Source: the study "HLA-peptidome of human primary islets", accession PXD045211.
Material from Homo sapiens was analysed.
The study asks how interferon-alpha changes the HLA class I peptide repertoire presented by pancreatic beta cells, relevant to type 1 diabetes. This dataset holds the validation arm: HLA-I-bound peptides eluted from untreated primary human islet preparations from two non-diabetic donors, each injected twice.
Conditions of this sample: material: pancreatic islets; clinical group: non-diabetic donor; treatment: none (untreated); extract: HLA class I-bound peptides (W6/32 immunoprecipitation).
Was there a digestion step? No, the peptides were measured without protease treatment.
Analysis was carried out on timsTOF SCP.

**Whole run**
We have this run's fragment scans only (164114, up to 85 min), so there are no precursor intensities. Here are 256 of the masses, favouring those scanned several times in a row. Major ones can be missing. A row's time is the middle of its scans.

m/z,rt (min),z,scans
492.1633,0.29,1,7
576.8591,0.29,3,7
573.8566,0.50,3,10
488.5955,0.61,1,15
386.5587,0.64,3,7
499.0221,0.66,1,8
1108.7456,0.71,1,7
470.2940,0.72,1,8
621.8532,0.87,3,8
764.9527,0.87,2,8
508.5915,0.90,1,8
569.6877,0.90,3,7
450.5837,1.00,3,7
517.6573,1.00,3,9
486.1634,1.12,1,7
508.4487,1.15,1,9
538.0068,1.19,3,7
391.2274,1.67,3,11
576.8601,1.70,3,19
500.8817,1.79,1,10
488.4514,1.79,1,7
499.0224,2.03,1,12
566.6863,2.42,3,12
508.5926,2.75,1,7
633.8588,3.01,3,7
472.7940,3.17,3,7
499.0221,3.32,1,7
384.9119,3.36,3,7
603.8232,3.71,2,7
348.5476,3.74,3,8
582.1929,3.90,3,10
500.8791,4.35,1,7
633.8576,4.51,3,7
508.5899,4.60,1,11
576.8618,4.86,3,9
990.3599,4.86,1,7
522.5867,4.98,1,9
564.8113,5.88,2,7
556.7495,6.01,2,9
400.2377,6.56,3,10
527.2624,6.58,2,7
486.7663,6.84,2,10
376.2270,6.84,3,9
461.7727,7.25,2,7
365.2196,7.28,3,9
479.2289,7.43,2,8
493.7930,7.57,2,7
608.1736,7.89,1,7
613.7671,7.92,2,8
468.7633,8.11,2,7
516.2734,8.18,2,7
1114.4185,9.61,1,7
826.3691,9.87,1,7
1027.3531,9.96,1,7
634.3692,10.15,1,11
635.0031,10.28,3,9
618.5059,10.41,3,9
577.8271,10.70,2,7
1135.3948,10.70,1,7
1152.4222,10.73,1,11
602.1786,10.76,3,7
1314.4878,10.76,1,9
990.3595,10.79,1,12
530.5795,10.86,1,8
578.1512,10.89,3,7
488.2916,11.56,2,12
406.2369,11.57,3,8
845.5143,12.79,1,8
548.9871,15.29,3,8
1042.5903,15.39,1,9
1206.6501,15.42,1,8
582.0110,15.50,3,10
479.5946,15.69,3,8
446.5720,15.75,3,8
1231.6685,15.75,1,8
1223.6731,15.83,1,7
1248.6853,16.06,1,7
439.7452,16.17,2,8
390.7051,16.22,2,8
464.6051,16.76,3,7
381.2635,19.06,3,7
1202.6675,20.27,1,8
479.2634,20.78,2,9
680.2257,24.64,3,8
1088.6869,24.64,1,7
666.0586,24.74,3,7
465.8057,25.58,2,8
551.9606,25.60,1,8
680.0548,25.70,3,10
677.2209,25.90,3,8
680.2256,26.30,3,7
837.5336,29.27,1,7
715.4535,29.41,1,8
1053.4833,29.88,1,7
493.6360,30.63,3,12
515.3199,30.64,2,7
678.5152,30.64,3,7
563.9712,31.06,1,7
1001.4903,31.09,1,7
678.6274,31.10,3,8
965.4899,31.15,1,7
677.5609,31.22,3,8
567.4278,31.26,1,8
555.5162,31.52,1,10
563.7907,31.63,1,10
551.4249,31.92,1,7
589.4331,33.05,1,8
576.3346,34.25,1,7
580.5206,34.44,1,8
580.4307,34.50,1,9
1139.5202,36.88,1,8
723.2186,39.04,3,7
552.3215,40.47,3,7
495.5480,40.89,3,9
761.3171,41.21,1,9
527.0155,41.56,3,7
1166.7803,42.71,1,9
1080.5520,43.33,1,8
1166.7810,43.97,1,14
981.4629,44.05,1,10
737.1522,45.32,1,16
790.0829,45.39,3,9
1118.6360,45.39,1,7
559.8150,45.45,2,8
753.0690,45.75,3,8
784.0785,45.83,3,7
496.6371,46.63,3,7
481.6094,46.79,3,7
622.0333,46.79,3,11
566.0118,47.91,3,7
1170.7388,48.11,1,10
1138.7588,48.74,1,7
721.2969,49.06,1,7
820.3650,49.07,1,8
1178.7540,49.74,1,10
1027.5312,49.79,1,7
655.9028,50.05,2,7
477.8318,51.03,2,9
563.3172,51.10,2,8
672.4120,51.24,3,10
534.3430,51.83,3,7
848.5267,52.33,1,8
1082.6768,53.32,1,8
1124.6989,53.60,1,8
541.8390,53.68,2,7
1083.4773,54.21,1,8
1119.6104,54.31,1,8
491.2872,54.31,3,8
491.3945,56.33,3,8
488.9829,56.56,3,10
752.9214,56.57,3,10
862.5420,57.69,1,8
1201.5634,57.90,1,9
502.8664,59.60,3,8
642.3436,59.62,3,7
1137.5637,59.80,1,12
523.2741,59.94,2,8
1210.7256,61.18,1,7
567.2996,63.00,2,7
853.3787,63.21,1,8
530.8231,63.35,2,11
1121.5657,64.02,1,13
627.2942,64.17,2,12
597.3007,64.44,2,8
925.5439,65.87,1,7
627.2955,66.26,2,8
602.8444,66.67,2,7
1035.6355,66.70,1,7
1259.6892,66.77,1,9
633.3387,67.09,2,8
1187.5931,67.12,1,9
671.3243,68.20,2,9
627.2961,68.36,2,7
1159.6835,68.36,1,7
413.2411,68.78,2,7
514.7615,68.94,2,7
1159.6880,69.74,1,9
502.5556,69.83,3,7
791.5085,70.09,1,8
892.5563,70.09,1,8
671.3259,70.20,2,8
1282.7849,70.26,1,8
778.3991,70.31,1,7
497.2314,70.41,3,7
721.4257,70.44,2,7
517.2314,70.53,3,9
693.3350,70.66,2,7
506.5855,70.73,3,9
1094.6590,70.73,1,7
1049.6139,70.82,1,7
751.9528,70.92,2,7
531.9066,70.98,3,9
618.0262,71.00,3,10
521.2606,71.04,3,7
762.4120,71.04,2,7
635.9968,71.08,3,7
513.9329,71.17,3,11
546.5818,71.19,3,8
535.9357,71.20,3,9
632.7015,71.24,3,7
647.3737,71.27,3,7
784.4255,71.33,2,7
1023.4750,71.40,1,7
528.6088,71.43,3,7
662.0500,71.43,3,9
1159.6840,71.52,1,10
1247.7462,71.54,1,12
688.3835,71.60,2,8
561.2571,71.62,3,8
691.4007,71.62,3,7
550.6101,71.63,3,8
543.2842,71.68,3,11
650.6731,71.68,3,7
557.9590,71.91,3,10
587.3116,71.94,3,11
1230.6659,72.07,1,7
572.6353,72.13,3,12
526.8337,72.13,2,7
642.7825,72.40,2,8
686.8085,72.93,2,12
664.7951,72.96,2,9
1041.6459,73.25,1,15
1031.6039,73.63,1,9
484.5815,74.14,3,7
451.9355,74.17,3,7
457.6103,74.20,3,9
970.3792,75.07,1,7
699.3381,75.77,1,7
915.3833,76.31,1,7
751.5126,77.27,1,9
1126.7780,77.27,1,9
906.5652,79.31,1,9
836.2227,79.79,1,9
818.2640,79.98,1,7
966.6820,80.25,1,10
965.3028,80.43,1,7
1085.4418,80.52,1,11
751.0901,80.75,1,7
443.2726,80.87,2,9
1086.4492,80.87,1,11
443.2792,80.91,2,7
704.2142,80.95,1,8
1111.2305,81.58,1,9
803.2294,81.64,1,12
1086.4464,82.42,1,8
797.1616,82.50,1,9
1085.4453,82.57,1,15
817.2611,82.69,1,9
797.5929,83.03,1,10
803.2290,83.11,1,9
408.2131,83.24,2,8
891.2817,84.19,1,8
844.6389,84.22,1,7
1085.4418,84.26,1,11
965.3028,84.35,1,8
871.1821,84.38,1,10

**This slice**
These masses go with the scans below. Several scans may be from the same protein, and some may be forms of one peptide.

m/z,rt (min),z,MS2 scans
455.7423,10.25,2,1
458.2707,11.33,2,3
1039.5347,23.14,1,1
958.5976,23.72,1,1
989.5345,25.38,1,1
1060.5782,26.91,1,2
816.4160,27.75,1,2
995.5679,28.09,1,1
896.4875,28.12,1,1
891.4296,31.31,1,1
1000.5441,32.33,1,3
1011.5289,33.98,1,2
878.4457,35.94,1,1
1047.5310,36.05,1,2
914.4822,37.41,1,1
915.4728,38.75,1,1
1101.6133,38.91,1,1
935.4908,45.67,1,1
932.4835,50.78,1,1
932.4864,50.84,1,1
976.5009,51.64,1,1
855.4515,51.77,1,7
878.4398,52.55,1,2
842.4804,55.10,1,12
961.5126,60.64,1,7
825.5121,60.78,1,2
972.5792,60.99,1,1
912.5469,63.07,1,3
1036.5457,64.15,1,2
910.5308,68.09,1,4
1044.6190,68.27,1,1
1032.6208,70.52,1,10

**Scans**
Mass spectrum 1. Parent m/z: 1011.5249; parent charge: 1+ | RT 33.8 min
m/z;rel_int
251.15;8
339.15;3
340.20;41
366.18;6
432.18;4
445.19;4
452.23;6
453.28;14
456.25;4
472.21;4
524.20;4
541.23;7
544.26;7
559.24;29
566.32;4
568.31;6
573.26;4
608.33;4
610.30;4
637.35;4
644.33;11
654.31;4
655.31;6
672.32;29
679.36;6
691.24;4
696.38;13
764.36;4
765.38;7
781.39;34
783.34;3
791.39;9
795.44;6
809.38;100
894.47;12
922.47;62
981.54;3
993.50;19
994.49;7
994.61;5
Explained peaks:
809.38,b_7
922.47,b_8
340.20,y_3
781.39,a_7
559.24,b_5
672.32,b_6
993.50,prec-H2O
453.28,y_4
696.38,y_6
894.47,a_8
644.33,a_6
251.15,int LH
541.23,b_5-H2O
994.49,prec-NH3
366.18,int DLH
795.44,y_7
568.31,y_5
456.25,int VQDL
472.21,int EVQD
654.31,b_6-H2O
Possible peptides:
* SEVQDLHLA | 0.99
From: Membrane-bound acylglycerophosphatidylinositol O-acyltransferase MBOAT7 (MBOAT7, Q96N66)

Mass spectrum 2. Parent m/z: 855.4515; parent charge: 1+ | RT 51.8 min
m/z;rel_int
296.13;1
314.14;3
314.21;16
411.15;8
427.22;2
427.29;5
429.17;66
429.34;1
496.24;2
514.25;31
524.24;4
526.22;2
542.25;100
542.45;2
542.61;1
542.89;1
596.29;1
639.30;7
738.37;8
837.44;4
Explained peaks:
542.25,b_5
429.17,b_4
514.25,a_5
314.21,y_3
411.15,b_4-H2O
738.37,b_7
639.30,b_6
427.29,y_4
524.24,b_5-H2O
837.44,prec-H2O
314.14,b_3
427.22,int PTDI
Possible peptides:
* DPTDIPVV | 0.99
From: Ragulator complex protein LAMTOR5 (LAMTOR5, O43504)

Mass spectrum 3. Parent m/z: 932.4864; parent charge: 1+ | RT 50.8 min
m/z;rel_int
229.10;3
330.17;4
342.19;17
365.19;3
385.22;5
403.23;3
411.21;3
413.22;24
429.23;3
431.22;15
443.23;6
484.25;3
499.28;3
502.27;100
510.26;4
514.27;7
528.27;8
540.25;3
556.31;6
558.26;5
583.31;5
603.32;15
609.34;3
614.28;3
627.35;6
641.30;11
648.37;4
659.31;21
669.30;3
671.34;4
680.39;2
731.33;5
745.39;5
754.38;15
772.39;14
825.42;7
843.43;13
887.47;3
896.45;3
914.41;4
Explained peaks:
502.27,y_5
413.22,int PMLA
659.31,b_6
342.19,int PML
431.22,b_4
603.32,y_6
754.38,b_7-H2O
772.39,b_7
843.43,b_8
641.30,b_6-H2O
528.27,b_5
825.42,b_8-H2O
443.23,int LTPM
330.17,b_3
510.26,b_5-H2O
229.10,int PM
403.23,a_4
Possible peptides:
* SELTPMLAA | 0.99
From: Transcription elongation regulator 1 (TCERG1, O14776)

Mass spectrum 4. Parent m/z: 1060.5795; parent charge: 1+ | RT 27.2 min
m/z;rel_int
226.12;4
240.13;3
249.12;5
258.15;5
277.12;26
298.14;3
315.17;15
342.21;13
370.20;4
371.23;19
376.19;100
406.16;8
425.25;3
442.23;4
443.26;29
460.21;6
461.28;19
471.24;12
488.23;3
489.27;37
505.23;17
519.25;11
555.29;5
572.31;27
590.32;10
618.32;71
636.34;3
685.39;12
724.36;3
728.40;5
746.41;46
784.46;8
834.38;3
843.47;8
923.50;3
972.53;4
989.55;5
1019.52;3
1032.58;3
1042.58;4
Explained peaks:
376.19,b_3
618.32,b_5
746.41,b_6
489.27,b_4
443.26,y_4
572.31,y_5
277.12,b_2
371.23,int IEK
461.28,a_4
315.17,y_3
342.21,int EVI
471.24,int EVIE
685.39,y_6
590.32,a_5
843.47,b_7
784.46,y_7
249.12,a_2
728.40,b_6-H2O
258.15,int EK
555.29,y_5-NH3
226.12,int PQ
1042.58,prec-H2O
240.13,int EK-H2O
425.25,y_4-H2O
Possible peptides:
* FEVIEKPQA | 0.99
From: ATP synthase peripheral stalk subunit F6, mitochondrial (ATP5PF, P18859)

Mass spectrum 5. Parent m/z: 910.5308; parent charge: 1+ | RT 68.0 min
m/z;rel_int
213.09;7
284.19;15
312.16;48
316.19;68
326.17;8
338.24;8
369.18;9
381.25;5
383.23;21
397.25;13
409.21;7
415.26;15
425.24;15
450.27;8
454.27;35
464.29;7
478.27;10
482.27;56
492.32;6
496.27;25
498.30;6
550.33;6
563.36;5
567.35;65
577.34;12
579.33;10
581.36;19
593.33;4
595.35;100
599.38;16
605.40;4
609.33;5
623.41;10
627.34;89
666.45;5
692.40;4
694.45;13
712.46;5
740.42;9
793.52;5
Explained peaks:
595.35,b_6
627.34,y_6
316.19,y_3
567.35,a_6
312.16,int PDV
496.27,b_5
415.26,y_4
284.19,b_3
425.24,int LPDV
397.25,y_4-H2O
577.34,b_6-H2O
478.27,b_5-H2O
740.42,y_7
326.17,int LPD
213.09,int PD
409.21,int PDVP
609.33,y_6-H2O
381.25,b_4
692.40,b_7
Possible peptides:
* GLLPDVPSL | 0.99
From: Membrane-bound acylglycerophosphatidylinositol O-acyltransferase MBOAT7 (MBOAT7, Q96N66)

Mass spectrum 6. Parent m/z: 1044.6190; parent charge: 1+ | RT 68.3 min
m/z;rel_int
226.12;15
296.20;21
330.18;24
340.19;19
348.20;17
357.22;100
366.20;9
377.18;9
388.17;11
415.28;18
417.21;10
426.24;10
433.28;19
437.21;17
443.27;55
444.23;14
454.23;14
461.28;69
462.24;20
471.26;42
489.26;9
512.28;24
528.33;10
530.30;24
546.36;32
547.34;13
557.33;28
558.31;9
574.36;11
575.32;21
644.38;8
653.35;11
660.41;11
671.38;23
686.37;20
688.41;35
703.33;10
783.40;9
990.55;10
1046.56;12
Explained peaks:
357.22,y_3
461.28,b_4
443.27,b_4-H2O
471.26,y_4
688.41,b_6
546.36,a_5
330.18,int LSF-H2O
671.38,b_6-NH3
462.24,int SFIN
433.28,a_4
348.20,int LSF
226.12,int PQ
454.23,y_4-NH3
574.36,b_5
660.41,a_6
Possible peptides:
* LLSFINPQL | 0.90
From: ATP-binding cassette sub-family C member 3 (ABCC3, O15438)

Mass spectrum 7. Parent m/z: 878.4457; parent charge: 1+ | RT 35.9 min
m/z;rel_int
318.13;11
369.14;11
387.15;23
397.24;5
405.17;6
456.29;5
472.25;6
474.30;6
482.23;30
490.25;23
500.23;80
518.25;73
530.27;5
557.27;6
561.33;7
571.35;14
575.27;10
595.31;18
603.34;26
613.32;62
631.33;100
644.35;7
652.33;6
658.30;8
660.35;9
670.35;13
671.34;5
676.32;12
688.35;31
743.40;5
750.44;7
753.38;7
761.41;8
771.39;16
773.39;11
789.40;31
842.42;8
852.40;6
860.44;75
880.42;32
Explained peaks:
631.33,b_6
500.23,b_5-H2O
860.44,prec-H2O
518.25,b_5
613.32,b_6-H2O
789.40,b_8
688.35,b_7
603.34,a_6
387.15,b_4-H2O
490.25,a_5
771.39,b_8-H2O
670.35,b_7-H2O
318.13,b_3
660.35,a_7
761.41,a_8
561.33,y_6
405.17,b_4
474.30,y_5
456.29,y_5-H2O
671.34,b_7-H2O 13C
Possible peptides:
* SETSLIGTA | 0.99
From: Squalene monooxygenase (SQLE, Q14534)

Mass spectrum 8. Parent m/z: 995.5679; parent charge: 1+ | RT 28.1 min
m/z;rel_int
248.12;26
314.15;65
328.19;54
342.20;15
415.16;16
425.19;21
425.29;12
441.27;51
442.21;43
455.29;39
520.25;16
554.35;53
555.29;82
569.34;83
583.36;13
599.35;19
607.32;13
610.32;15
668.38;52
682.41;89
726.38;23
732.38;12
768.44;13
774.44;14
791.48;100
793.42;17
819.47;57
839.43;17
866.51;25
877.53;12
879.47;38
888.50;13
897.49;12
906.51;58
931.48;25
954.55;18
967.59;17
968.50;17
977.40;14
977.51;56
Explained peaks:
791.48,a_7
682.41,b_6
555.29,y_5
314.15,y_3
906.51,b_8
819.47,b_7
328.19,b_3
554.35,b_5
668.38,y_6
441.27,b_4
442.21,y_4
455.29,int EVIL
879.47,y_8-NH3
425.19,y_4-NH3
342.20,int EVI
888.50,b_8-H2O
Possible peptides:
* VEVILQHSA | 0.99
From: Laminin subunit beta-1 (LAMB1, P07942)

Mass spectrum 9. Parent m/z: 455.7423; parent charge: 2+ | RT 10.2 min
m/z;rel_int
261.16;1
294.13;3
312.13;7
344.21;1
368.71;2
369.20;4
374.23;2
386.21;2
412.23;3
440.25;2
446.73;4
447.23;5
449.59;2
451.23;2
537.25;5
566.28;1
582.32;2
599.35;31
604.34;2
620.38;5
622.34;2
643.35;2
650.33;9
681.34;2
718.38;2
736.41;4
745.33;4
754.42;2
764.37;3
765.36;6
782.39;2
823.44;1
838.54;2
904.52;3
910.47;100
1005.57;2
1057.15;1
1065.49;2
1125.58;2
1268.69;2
Explained peaks:
910.47,prec
599.35,y_5
650.33,b_6
312.13,b_3
447.23,prec-NH3^2
537.25,b_5
446.73,prec-H2O^2
736.41,y_6
412.23,y_7^2
764.37,b_7
294.13,b_3-H2O
368.71,y_6^2
622.34,a_6
374.23,y_3
582.32,y_5-NH3
261.16,y_2
823.44,y_7
Possible peptides:
* SSHPQINK | 0.99
From: Retinaldehyde dehydrogenase 3 (ALDH1A3, P47895)

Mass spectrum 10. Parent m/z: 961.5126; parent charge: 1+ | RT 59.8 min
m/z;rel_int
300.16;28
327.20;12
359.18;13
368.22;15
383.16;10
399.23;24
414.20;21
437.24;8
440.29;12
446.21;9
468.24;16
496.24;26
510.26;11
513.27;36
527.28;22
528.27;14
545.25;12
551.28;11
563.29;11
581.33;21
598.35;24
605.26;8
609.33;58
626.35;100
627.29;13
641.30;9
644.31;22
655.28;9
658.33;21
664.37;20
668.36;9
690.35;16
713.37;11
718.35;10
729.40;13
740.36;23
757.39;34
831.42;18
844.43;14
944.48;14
Explained peaks:
626.35,b_6
609.33,b_6-NH3
513.27,b_5
757.39,b_7
300.16,b_3
496.24,b_5-NH3
399.23,b_4
598.35,a_6
740.36,b_7-NH3
944.48,prec-NH3
844.43,b_8
729.40,a_7
440.29,int IVNL
327.20,int IVN
563.29,y_5
446.21,int NLMS
Possible peptides:
* GEIVNLMSV | 0.99
From: ATP-binding cassette sub-family C member 3 (ABCC3, O15438) (or a close relative)

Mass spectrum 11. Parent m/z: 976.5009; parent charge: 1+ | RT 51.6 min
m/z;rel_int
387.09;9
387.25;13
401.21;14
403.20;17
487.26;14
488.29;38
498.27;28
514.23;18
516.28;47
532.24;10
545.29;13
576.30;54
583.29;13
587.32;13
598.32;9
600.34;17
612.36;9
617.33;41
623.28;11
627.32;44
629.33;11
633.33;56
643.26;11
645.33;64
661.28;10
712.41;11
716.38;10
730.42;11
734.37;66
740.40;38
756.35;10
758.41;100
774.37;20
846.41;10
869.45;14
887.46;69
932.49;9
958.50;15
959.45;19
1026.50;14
Explained peaks:
758.41,b_7
887.46,b_8
734.37,y_7
645.33,b_6
633.33,y_6
576.30,y_5
627.32,b_6-H2O
617.33,a_6
740.40,b_7-H2O
498.27,b_5
403.20,int TGPF
958.50,prec-H2O
869.45,b_8-H2O
487.26,int PFLE
401.21,b_4
730.42,a_7
716.38,y_7-H2O
Possible peptides:
* IETGPFLEA | 0.99
From: Glycolipid transfer protein (GLTP, Q9NZD2)

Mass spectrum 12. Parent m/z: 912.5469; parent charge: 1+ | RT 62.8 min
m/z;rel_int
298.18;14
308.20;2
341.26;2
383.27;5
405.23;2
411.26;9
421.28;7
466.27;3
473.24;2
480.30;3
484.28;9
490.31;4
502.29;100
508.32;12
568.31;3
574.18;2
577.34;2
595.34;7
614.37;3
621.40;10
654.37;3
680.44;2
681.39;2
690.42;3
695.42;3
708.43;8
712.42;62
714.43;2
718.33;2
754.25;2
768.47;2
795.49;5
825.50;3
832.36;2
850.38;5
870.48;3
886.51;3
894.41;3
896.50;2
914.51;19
Explained peaks:
502.29,y_5
712.42,y_7
298.18,b_3
508.32,b_5
621.40,b_6
484.28,y_5-H2O
411.26,b_4
708.43,b_7
421.28,int LPLP
595.34,int PLPLSS
383.27,a_4
490.31,b_5-H2O
690.42,b_7-H2O
825.50,y_8
308.20,int PLP
405.23,y_4
680.44,a_7
Possible peptides:
* SLPLPLSSV | 0.99
From: Epsin-3 (EPN3, Q9H201)

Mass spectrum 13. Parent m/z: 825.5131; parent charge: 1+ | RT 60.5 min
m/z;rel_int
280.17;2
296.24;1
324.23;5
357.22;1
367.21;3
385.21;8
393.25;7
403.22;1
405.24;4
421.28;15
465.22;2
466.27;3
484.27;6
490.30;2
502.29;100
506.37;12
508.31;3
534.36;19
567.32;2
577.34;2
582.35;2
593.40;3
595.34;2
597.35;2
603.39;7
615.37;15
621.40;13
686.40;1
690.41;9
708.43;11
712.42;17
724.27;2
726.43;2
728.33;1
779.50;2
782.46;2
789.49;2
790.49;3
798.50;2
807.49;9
Relative to scan 12, this peptide measures about 87.03 Da lighter. Shared peaks include that scan's y_4, y_5 and y_7. Moved by the same mass: that scan's b_4 to 324.23 (b_3 here), b_5 to 421.28 (b_4 here), b_6 to 534.36 (b_5 here), b_7 to 621.40 (b_6 here).
Explained peaks:
502.29,y_5
534.36,b_5
712.42,y_7
615.37,y_6
421.28,b_4
621.40,b_6
506.37,a_5
708.43,b_7
690.41,b_7-H2O
385.21,int PLSS
603.39,b_6-H2O
484.27,y_5-H2O
324.23,b_3
405.24,y_4
508.31,int PLPLS
593.40,a_6
296.24,a_3
Possible peptides:
* LPLPLSSV | 0.99
From: Epsin-3 (EPN3, Q9H201)

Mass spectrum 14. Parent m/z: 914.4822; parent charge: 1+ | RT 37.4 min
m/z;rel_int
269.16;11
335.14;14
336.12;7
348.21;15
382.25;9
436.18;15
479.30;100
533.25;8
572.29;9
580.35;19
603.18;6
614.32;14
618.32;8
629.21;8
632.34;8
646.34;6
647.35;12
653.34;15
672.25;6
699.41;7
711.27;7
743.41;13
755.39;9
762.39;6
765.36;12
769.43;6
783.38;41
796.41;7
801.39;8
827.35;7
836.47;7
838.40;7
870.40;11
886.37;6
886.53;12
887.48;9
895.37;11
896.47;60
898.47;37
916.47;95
Explained peaks:
479.30,y_4
896.47,prec-H2O
783.38,b_7
580.35,y_5
348.21,int PLH
436.18,b_4
335.14,b_3
743.41,y_6
765.36,b_7-H2O
269.16,y_2
382.25,y_3
755.39,a_7
618.32,a_6
533.25,b_5
646.34,b_6
Possible peptides:
* NGYTPLHI | 0.99
From: Ankyrin-1 (ANK1, P16157) (or a close relative)

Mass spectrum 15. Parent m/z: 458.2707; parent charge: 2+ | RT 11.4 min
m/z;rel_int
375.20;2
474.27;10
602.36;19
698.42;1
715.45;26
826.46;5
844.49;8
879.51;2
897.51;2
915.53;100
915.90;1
Explained peaks:
915.53,prec
715.45,y_6
602.36,y_5
474.27,y_4
844.49,y_7
375.20,y_3
698.42,y_6-NH3
Possible peptides:
* AEIKVREA | 0.99
From: Epsin-3 (EPN3, Q9H201) (or a close relative)

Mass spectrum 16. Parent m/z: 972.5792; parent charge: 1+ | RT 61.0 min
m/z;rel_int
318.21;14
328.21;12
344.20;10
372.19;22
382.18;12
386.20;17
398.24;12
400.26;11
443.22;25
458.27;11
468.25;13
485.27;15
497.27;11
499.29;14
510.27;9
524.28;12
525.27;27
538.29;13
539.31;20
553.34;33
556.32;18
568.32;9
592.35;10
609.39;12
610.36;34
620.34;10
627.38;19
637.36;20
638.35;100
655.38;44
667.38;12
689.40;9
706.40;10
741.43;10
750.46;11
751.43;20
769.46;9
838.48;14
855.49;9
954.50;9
Explained peaks:
638.35,b_7-NH3
655.38,b_7
372.19,int NTGV
637.36,b_7-H2O
751.43,b_8-NH3
627.38,a_7
556.32,b_6
386.20,int INTG
499.29,b_5
838.48,b_9-NH3
318.21,y_3
538.29,b_6-H2O
398.24,b_4
750.46,b_8-H2O
689.40,y_7
855.49,b_9
Possible peptides:
* GLINTGVLSV | 0.95
From: Lysine-specific histone demethylase 2 (KDM1B, Q8NB78)

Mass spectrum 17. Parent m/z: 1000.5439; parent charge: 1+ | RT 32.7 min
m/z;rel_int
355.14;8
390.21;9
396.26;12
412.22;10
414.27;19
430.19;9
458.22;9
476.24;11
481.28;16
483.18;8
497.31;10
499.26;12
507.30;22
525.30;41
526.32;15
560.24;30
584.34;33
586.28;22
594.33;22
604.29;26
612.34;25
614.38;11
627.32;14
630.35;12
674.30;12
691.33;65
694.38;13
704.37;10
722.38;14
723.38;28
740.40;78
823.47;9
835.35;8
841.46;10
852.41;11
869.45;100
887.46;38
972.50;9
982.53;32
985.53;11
Explained peaks:
869.45,b_8
740.40,b_7
691.33,y_6
525.30,b_5
887.46,y_8
584.34,a_6
982.53,prec-H2O
604.29,y_5
612.34,b_6
594.33,b_6-H2O
586.28,y_5-H2O
507.30,b_5-H2O
627.32,int PVSQSQ
722.38,b_7-H2O
674.30,y_6-NH3
499.26,int PVSQS
476.24,y_4
852.41,b_8-NH3
497.31,a_5
412.22,int PVSQ
458.22,y_4-H2O
Possible peptides:
* LPVSQSQEI | 0.99
From: Protein PRRC2B (PRRC2B, Q5JSZ5)

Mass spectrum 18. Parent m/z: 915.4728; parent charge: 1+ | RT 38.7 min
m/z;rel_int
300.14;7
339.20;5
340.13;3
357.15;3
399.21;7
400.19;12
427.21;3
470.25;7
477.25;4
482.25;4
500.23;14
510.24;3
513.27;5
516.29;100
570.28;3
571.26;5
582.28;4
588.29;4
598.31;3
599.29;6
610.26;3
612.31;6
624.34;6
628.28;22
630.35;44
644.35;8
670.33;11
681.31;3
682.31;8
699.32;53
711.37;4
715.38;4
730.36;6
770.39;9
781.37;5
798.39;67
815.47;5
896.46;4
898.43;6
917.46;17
Explained peaks:
516.29,y_5
798.39,b_8
699.32,b_7
628.28,b_6
400.19,b_4
770.39,a_8
644.35,y_6
300.14,int PMA
399.21,int PMAV
715.38,y_7
681.31,b_7-H2O
Possible peptides:
* AEAQPMAVV | 0.99
From: Protein PML (PML, P29590)

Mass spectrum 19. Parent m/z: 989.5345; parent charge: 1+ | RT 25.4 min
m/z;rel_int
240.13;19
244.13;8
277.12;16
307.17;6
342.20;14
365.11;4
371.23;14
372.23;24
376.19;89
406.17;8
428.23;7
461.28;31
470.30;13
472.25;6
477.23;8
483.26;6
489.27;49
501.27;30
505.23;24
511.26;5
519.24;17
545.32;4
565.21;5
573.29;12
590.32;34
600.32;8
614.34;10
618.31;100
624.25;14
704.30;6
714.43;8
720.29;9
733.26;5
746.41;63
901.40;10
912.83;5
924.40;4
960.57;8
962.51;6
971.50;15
Relative to scan 4, the neutral mass is about 71.04 Da lighter. Recurring here: that scan's b_2, b_3, b_4, b_5 and b_6. Shifted by that mass: scan 4's y_3 to 244.13 (y_2 here), y_4 to 372.23 (y_3 here), y_5 to 501.27 (y_4 here).
Explained peaks:
618.31,b_5
376.19,b_3
746.41,b_6
489.27,b_4
590.32,a_5
461.28,a_4
501.27,y_4
372.23,y_3
277.12,b_2
371.23,int IEK
342.20,int EVI
470.30,int VIEK
244.13,y_2
483.26,y_4-H2O
Possible peptides:
* FEVIEKPQ | 0.99
From: ATP synthase peripheral stalk subunit F6, mitochondrial (ATP5PF, P18859)

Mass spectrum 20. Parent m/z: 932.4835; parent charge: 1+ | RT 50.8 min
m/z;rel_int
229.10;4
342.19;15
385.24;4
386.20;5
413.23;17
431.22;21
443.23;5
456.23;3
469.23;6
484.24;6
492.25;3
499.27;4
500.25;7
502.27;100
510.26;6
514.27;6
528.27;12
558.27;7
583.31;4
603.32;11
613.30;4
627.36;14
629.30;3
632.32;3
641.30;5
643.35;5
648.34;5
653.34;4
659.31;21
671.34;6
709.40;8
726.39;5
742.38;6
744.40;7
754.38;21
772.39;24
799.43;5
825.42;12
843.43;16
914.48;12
Same precursor as scan 3 and at about the same time. Shared peaks include scan 3's b_4, b_5, b_6, b_7, b_8, y_5 and y_6.
Explained peaks:
502.27,y_5
772.39,b_7
754.38,b_7-H2O
431.22,b_4
659.31,b_6
413.23,int PMLA
843.43,b_8
342.19,int PML
528.27,b_5
825.42,b_8-H2O
603.32,y_6
744.40,a_7
510.26,b_5-H2O
443.23,int LTPM
641.30,b_6-H2O
229.10,int PM
Possible peptides:
* SELTPMLAA | 0.99
From: Transcription elongation regulator 1 (TCERG1, O14776)

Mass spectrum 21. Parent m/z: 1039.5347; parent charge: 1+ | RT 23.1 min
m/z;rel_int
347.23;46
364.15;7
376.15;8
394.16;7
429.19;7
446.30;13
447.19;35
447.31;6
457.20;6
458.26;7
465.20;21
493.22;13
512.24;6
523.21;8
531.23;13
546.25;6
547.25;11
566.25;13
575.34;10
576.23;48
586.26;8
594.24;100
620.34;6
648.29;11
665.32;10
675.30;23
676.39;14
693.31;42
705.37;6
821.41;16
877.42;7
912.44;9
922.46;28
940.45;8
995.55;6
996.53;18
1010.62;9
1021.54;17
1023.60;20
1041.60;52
Explained peaks:
594.24,b_5
576.23,b_5-H2O
347.23,y_3
693.31,b_6
447.19,b_4-H2O
922.46,b_8
675.30,b_6-H2O
465.20,b_4
1021.54,prec-H2O
821.41,b_7
676.39,y_6
566.25,a_5
446.30,y_4
665.32,a_6
575.34,y_5
376.15,int EYT-H2O
523.21,int EYTE
364.15,b_3
394.16,int EYT
458.26,int TEVK
447.31,y_4 13C
Possible peptides:
* AEYTEVKTV | 0.99
From: Retinaldehyde dehydrogenase 3 (ALDH1A3, P47895)

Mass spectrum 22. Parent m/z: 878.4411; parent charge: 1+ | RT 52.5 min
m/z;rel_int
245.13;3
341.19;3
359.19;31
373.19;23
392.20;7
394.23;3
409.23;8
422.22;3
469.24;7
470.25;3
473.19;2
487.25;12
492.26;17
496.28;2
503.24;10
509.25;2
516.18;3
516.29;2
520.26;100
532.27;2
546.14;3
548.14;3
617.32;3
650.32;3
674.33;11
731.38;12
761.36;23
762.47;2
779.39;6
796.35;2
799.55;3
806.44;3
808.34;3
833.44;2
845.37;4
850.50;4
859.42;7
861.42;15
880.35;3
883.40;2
Explained peaks:
520.26,b_4
359.19,y_4
373.19,int PFQ
761.36,b_7
492.26,a_4
861.42,prec-NH3
731.38,y_7
487.25,y_5
674.33,b_6
503.24,b_4-NH3
392.20,b_3
469.24,y_5-H2O
617.32,b_5
341.19,y_4-H2O
470.25,y_5-H2O 13C
245.13,b_2
Possible peptides:
* FPFQPGSV | 0.99
From: Galectin-1 (LGALS1, P09382)

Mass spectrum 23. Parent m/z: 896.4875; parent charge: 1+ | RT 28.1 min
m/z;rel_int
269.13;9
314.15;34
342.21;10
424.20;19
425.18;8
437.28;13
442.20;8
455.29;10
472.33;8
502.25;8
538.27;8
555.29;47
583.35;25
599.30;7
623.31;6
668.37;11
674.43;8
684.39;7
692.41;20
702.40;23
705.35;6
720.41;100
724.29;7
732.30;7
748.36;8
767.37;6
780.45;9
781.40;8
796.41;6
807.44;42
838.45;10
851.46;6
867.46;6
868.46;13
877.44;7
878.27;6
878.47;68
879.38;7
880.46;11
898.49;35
Against scan 8, the neutral mass is about 99.08 Da lighter. Shared peaks include scan 8's y_3, y_4, y_5 and y_6. Shifted by that mass: scan 8's b_7 to 720.41 (b_6 here), b_8 to 807.44 (b_7 here).
Explained peaks:
720.41,b_6
878.47,prec-H2O
555.29,y_5
807.44,b_7
314.15,y_3
583.35,b_5
702.40,b_6-H2O
692.41,a_6
424.20,y_4-H2O
437.28,b_4-H2O
668.37,y_6
455.29,b_4
425.18,y_4-NH3
538.27,y_5-NH3
442.20,y_4
Possible peptides:
* EVILQHSA | 0.99
From: Laminin subunit beta-1 (LAMB1, P07942)

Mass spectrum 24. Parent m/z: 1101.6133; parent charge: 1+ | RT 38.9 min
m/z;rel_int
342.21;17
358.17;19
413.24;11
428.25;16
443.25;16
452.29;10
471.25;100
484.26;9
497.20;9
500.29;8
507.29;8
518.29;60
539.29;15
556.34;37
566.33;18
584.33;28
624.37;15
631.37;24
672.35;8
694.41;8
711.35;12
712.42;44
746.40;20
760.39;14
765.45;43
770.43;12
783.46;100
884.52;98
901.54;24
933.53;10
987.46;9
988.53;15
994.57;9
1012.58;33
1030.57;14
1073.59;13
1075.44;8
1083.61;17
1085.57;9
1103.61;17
Explained peaks:
471.25,b_4
783.46,b_7
884.52,b_8
518.29,y_5
712.42,b_6
765.45,b_7-H2O
556.34,a_5
1012.58,b_9
584.33,b_5
631.37,y_6
746.40,y_7
358.17,int ELD
566.33,b_5-H2O
342.21,int LDL
1083.61,prec-H2O
428.25,int DLKA
443.25,a_4
988.53,y_9
994.57,b_9-H2O
694.41,b_6-H2O
500.29,y_5-H2O
Possible peptides:
* IELDLKATQA | 0.99
From: Eukaryotic initiation factor 4A-I (EIF4A1, P60842)

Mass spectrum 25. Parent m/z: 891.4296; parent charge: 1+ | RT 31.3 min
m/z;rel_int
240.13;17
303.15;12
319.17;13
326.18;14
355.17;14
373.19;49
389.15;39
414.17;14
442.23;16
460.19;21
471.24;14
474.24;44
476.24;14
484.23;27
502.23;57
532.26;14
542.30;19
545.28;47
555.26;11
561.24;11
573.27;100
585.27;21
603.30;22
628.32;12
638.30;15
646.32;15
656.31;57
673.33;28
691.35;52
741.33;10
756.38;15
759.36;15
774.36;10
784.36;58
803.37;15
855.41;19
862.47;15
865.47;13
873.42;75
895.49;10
Explained peaks:
573.27,b_6
873.42,prec-H2O
784.36,b_8-H2O
502.23,b_5
656.31,b_7-H2O
691.35,y_7
373.19,int MGLA
545.28,a_6
474.24,a_5
389.15,b_4
673.33,y_7-H2O
484.23,b_5-H2O
542.30,y_6-H2O
803.37,y_8-NH3
319.17,y_3
555.26,b_6-H2O
Possible peptides:
* AEMGLATQA | 0.99
From: Protein transport protein Sec16A (SEC16A, O15027)

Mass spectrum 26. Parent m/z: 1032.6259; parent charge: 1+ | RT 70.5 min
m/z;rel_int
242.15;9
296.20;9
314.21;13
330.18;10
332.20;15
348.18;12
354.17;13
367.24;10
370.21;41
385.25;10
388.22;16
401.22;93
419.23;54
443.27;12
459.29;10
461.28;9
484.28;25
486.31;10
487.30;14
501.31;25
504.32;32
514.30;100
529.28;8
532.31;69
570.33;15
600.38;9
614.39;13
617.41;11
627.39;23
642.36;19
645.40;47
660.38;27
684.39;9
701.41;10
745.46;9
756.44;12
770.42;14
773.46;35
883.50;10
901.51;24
Explained peaks:
514.30,b_5-H2O
401.22,b_4-H2O
532.31,b_5
419.23,b_4
645.40,b_6
370.21,y_3-H2O
773.46,b_7
504.32,a_5
484.28,y_4-NH3
501.31,y_4
901.51,b_8
627.39,b_6-H2O
388.22,y_3
332.20,b_3
314.21,int ISI
614.39,y_5
756.44,b_7-NH3
617.41,a_6
883.50,b_8-H2O
385.25,int AISI
296.20,int ISI-H2O
684.39,y_6-NH3
745.46,a_7
242.15,y_2-H2O
Possible peptides:
* FAISILQQI | 0.50
* FAISILQQL | 0.50
From: Eukaryotic initiation factor 4A-I (EIF4A1, P60842) (or a close relative)

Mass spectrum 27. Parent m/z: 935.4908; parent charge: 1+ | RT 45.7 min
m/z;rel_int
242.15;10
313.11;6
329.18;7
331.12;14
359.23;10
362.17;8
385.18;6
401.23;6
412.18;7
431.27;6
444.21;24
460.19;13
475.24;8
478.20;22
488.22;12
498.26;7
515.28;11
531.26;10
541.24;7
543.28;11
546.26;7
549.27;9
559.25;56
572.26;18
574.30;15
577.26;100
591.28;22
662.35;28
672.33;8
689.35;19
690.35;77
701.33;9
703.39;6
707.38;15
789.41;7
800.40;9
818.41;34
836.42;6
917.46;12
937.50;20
Explained peaks:
577.26,b_6
690.35,b_7
559.25,b_6-H2O
818.41,b_8
662.35,a_7
689.35,y_7
331.12,int DGSA
488.22,b_5-H2O
359.23,y_3
242.15,int IQ
549.27,a_6
800.40,b_8-H2O
672.33,b_7-H2O
362.17,b_3
329.18,int GSAI
Possible peptides:
* FVDGSAIQV | 0.98
From: SPATS2-like protein (SPATS2L, Q9NUQ6)

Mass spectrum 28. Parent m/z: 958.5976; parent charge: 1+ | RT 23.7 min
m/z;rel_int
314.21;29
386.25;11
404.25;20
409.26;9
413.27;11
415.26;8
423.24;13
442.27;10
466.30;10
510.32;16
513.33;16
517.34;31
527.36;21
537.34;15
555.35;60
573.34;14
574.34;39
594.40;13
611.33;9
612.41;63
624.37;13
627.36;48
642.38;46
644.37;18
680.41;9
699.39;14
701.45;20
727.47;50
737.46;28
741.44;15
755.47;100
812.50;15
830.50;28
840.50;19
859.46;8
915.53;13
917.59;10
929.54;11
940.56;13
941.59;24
Explained peaks:
755.47,b_7
612.41,y_6-H2O
555.35,b_5
727.47,a_7
642.38,b_6
517.34,y_5
314.21,int LLS
830.50,y_8
737.46,b_7-H2O
527.36,a_5
404.25,y_4
701.45,y_7
812.50,b_8
537.34,b_5-H2O
624.37,b_6-H2O
386.25,y_4-H2O
442.27,b_4
Possible peptides:
* KEALLSIGK | 0.99
From: Protein FAM136A (FAM136A, Q96C01)

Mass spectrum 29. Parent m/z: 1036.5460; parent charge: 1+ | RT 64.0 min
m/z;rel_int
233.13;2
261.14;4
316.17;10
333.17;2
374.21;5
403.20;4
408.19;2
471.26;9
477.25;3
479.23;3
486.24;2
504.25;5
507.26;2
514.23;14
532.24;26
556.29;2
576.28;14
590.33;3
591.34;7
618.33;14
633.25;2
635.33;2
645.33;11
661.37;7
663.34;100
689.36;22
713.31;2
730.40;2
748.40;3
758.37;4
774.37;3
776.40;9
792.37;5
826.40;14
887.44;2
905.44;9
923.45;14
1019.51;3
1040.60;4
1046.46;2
Explained peaks:
663.34,y_6
532.24,int PFASE
689.36,b_6
618.33,b_5
576.28,int PYPFA
923.45,y_8
826.40,y_7
645.33,y_6-H2O
316.17,int PFA
471.26,b_4
776.40,b_7
905.44,b_8
661.37,a_6
374.21,b_3
403.20,int PFAS
261.14,y_2
590.33,a_5
479.23,int YPFA
1019.51,prec-NH3
748.40,a_7
408.19,int YPF
887.44,b_8-H2O
Possible peptides:
* LPYPFASEI | 0.99
From: Large ribosomal subunit protein uL1m (MRPL1, Q9BYD6)

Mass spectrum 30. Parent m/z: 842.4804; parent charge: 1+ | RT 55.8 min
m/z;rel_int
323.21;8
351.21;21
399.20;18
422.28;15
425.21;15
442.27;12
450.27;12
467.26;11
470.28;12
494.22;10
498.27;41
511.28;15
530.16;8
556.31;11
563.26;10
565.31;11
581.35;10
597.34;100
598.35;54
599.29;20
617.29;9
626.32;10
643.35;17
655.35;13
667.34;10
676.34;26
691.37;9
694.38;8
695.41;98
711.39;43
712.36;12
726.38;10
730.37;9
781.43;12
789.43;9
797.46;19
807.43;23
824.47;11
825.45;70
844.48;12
Explained peaks:
597.34,b_6
695.41,y_7
825.45,prec-NH3
598.35,y_6
711.39,b_7
498.27,b_5
351.21,int PPGV
399.20,b_4
450.27,int PPGVV
470.28,a_5
824.47,prec-H2O
Possible peptides:
* FPPGVVNI | 0.99
From: Retinaldehyde dehydrogenase 3 (ALDH1A3, P47895) (or a close relative)

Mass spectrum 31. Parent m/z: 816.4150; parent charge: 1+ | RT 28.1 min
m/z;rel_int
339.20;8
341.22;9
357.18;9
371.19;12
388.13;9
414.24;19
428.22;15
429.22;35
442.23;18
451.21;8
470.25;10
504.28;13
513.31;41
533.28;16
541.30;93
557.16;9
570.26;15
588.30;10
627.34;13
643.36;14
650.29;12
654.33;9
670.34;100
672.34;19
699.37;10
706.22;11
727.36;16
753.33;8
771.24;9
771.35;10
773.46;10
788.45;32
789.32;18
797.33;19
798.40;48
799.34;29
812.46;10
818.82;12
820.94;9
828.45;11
Explained peaks:
670.34,b_7
541.30,b_6
798.40,prec-H2O
513.31,a_6
727.36,b_8
428.22,y_5-H2O
371.19,b_4
470.25,b_5
699.37,a_8
588.30,y_7
357.18,int VAEG
Possible peptides:
* VEAAVAEGA | 0.50
* VEAAGLEGA | 0.20
* IQEAVEGA | 0.20

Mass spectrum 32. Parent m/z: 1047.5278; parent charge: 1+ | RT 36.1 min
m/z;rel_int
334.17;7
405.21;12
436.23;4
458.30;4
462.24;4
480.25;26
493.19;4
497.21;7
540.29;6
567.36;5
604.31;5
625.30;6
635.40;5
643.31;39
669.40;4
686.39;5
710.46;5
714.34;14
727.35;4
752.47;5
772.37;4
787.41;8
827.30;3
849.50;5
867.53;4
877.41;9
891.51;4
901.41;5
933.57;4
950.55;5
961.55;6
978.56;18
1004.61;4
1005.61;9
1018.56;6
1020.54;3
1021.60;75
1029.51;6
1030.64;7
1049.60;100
Explained peaks:
643.31,y_5
480.25,y_4
714.34,y_6
405.21,b_4
877.41,y_7
497.21,int YGFE
1029.51,prec-H2O
625.30,b_6
901.41,b_8
462.24,y_4-H2O
772.37,b_7
Possible peptides:
* GIYAYGFEK | 0.99
From: Eukaryotic initiation factor 4A-I (EIF4A1, P60842) (or a close relative)

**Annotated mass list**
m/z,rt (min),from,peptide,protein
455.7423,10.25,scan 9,SSHPQINK,ALDH1A3
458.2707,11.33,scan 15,AEIKVREA,EPN3 (or a close relative)
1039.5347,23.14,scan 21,AEYTEVKTV,ALDH1A3
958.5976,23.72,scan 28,KEALLSIGK,FAM136A
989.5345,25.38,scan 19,FEVIEKPQ,ATP5PF
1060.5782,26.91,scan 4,FEVIEKPQA,ATP5PF
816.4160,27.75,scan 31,VEAAVAEGA (only a guess),-
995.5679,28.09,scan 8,VEVILQHSA,LAMB1
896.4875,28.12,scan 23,EVILQHSA,LAMB1
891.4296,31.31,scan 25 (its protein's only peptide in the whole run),AEMGLATQA,SEC16A (rests on one peptide)
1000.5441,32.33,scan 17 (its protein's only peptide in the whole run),LPVSQSQEI,PRRC2B (rests on one peptide)
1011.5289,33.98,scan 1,SEVQDLHLA,MBOAT7
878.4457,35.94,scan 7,SETSLIGTA,SQLE
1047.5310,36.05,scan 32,GIYAYGFEK,EIF4A1 (or a close relative)
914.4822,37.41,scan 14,NGYTPLHI,ANK1 (or a close relative)
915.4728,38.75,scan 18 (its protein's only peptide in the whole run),AEAQPMAVV,PML (rests on one peptide)
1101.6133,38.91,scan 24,IELDLKATQA,EIF4A1
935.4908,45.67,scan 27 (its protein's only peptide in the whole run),FVDGSAIQV,SPATS2L (rests on one peptide)
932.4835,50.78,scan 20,SELTPMLAA,TCERG1
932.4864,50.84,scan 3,SELTPMLAA,TCERG1
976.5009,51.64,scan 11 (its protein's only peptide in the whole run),IETGPFLEA,GLTP (rests on one peptide)
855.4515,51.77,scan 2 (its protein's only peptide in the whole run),DPTDIPVV,LAMTOR5 (rests on one peptide)
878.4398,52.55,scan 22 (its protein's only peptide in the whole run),FPFQPGSV,LGALS1 (rests on one peptide)
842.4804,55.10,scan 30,FPPGVVNI,ALDH1A3 (or a close relative)
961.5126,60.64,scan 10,GEIVNLMSV,ABCC3 (or a close relative)
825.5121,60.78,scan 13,LPLPLSSV,EPN3
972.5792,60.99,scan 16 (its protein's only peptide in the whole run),GLINTGVLSV,KDM1B (rests on one peptide)
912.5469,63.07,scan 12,SLPLPLSSV,EPN3
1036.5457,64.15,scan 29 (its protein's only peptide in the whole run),LPYPFASEI,MRPL1 (rests on one peptide)
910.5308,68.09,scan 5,GLLPDVPSL,MBOAT7
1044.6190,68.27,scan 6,LLSFINPQL,ABCC3
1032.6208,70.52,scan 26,FAISILQQI (I or L uncertain),EIF4A1 (or a close relative)

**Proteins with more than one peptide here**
- Scans 1 and 5: 2 peptides of Membrane-bound acylglycerophosphatidylinositol O-acyltransferase MBOAT7 (MBOAT7, Q96N66). These scans cover residues 117-125 and 141-149 of its 472 residues.
- Scans 4 and 19: 2 peptides of ATP synthase peripheral stalk subunit F6, mitochondrial (ATP5PF, P18859). These scans cover residues 100-108 of its 108 residues.
- Scans 6 and 10: 2 peptides of ATP-binding cassette sub-family C member 3 (ABCC3, O15438). These scans cover residues 323-331 and 407-415 of its 1527 residues. 1 of the peptides could also come from a close relative.
- Scans 8 and 23: 2 peptides of Laminin subunit beta-1 (LAMB1, P07942). These scans cover residues 1557-1565 of its 1786 residues.
- Scans 9, 21 and 30: 3 peptides of Retinaldehyde dehydrogenase 3 (ALDH1A3, P47895). These scans cover residues 225-232, 245-252 and 495-503 of its 512 residues. 1 of the peptides could also come from a close relative.
- Scans 12, 13 and 15: 3 peptides of Epsin-3 (EPN3, Q9H201). These scans cover residues 20-27 and 578-586 of its 632 residues. 1 of the peptides could also come from a close relative.
- Scans 24, 26 and 32: 3 peptides of Eukaryotic initiation factor 4A-I (EIF4A1, P60842). These scans cover residues 46-54 and 86-103 of its 406 residues. 2 of the peptides could also come from a close relative.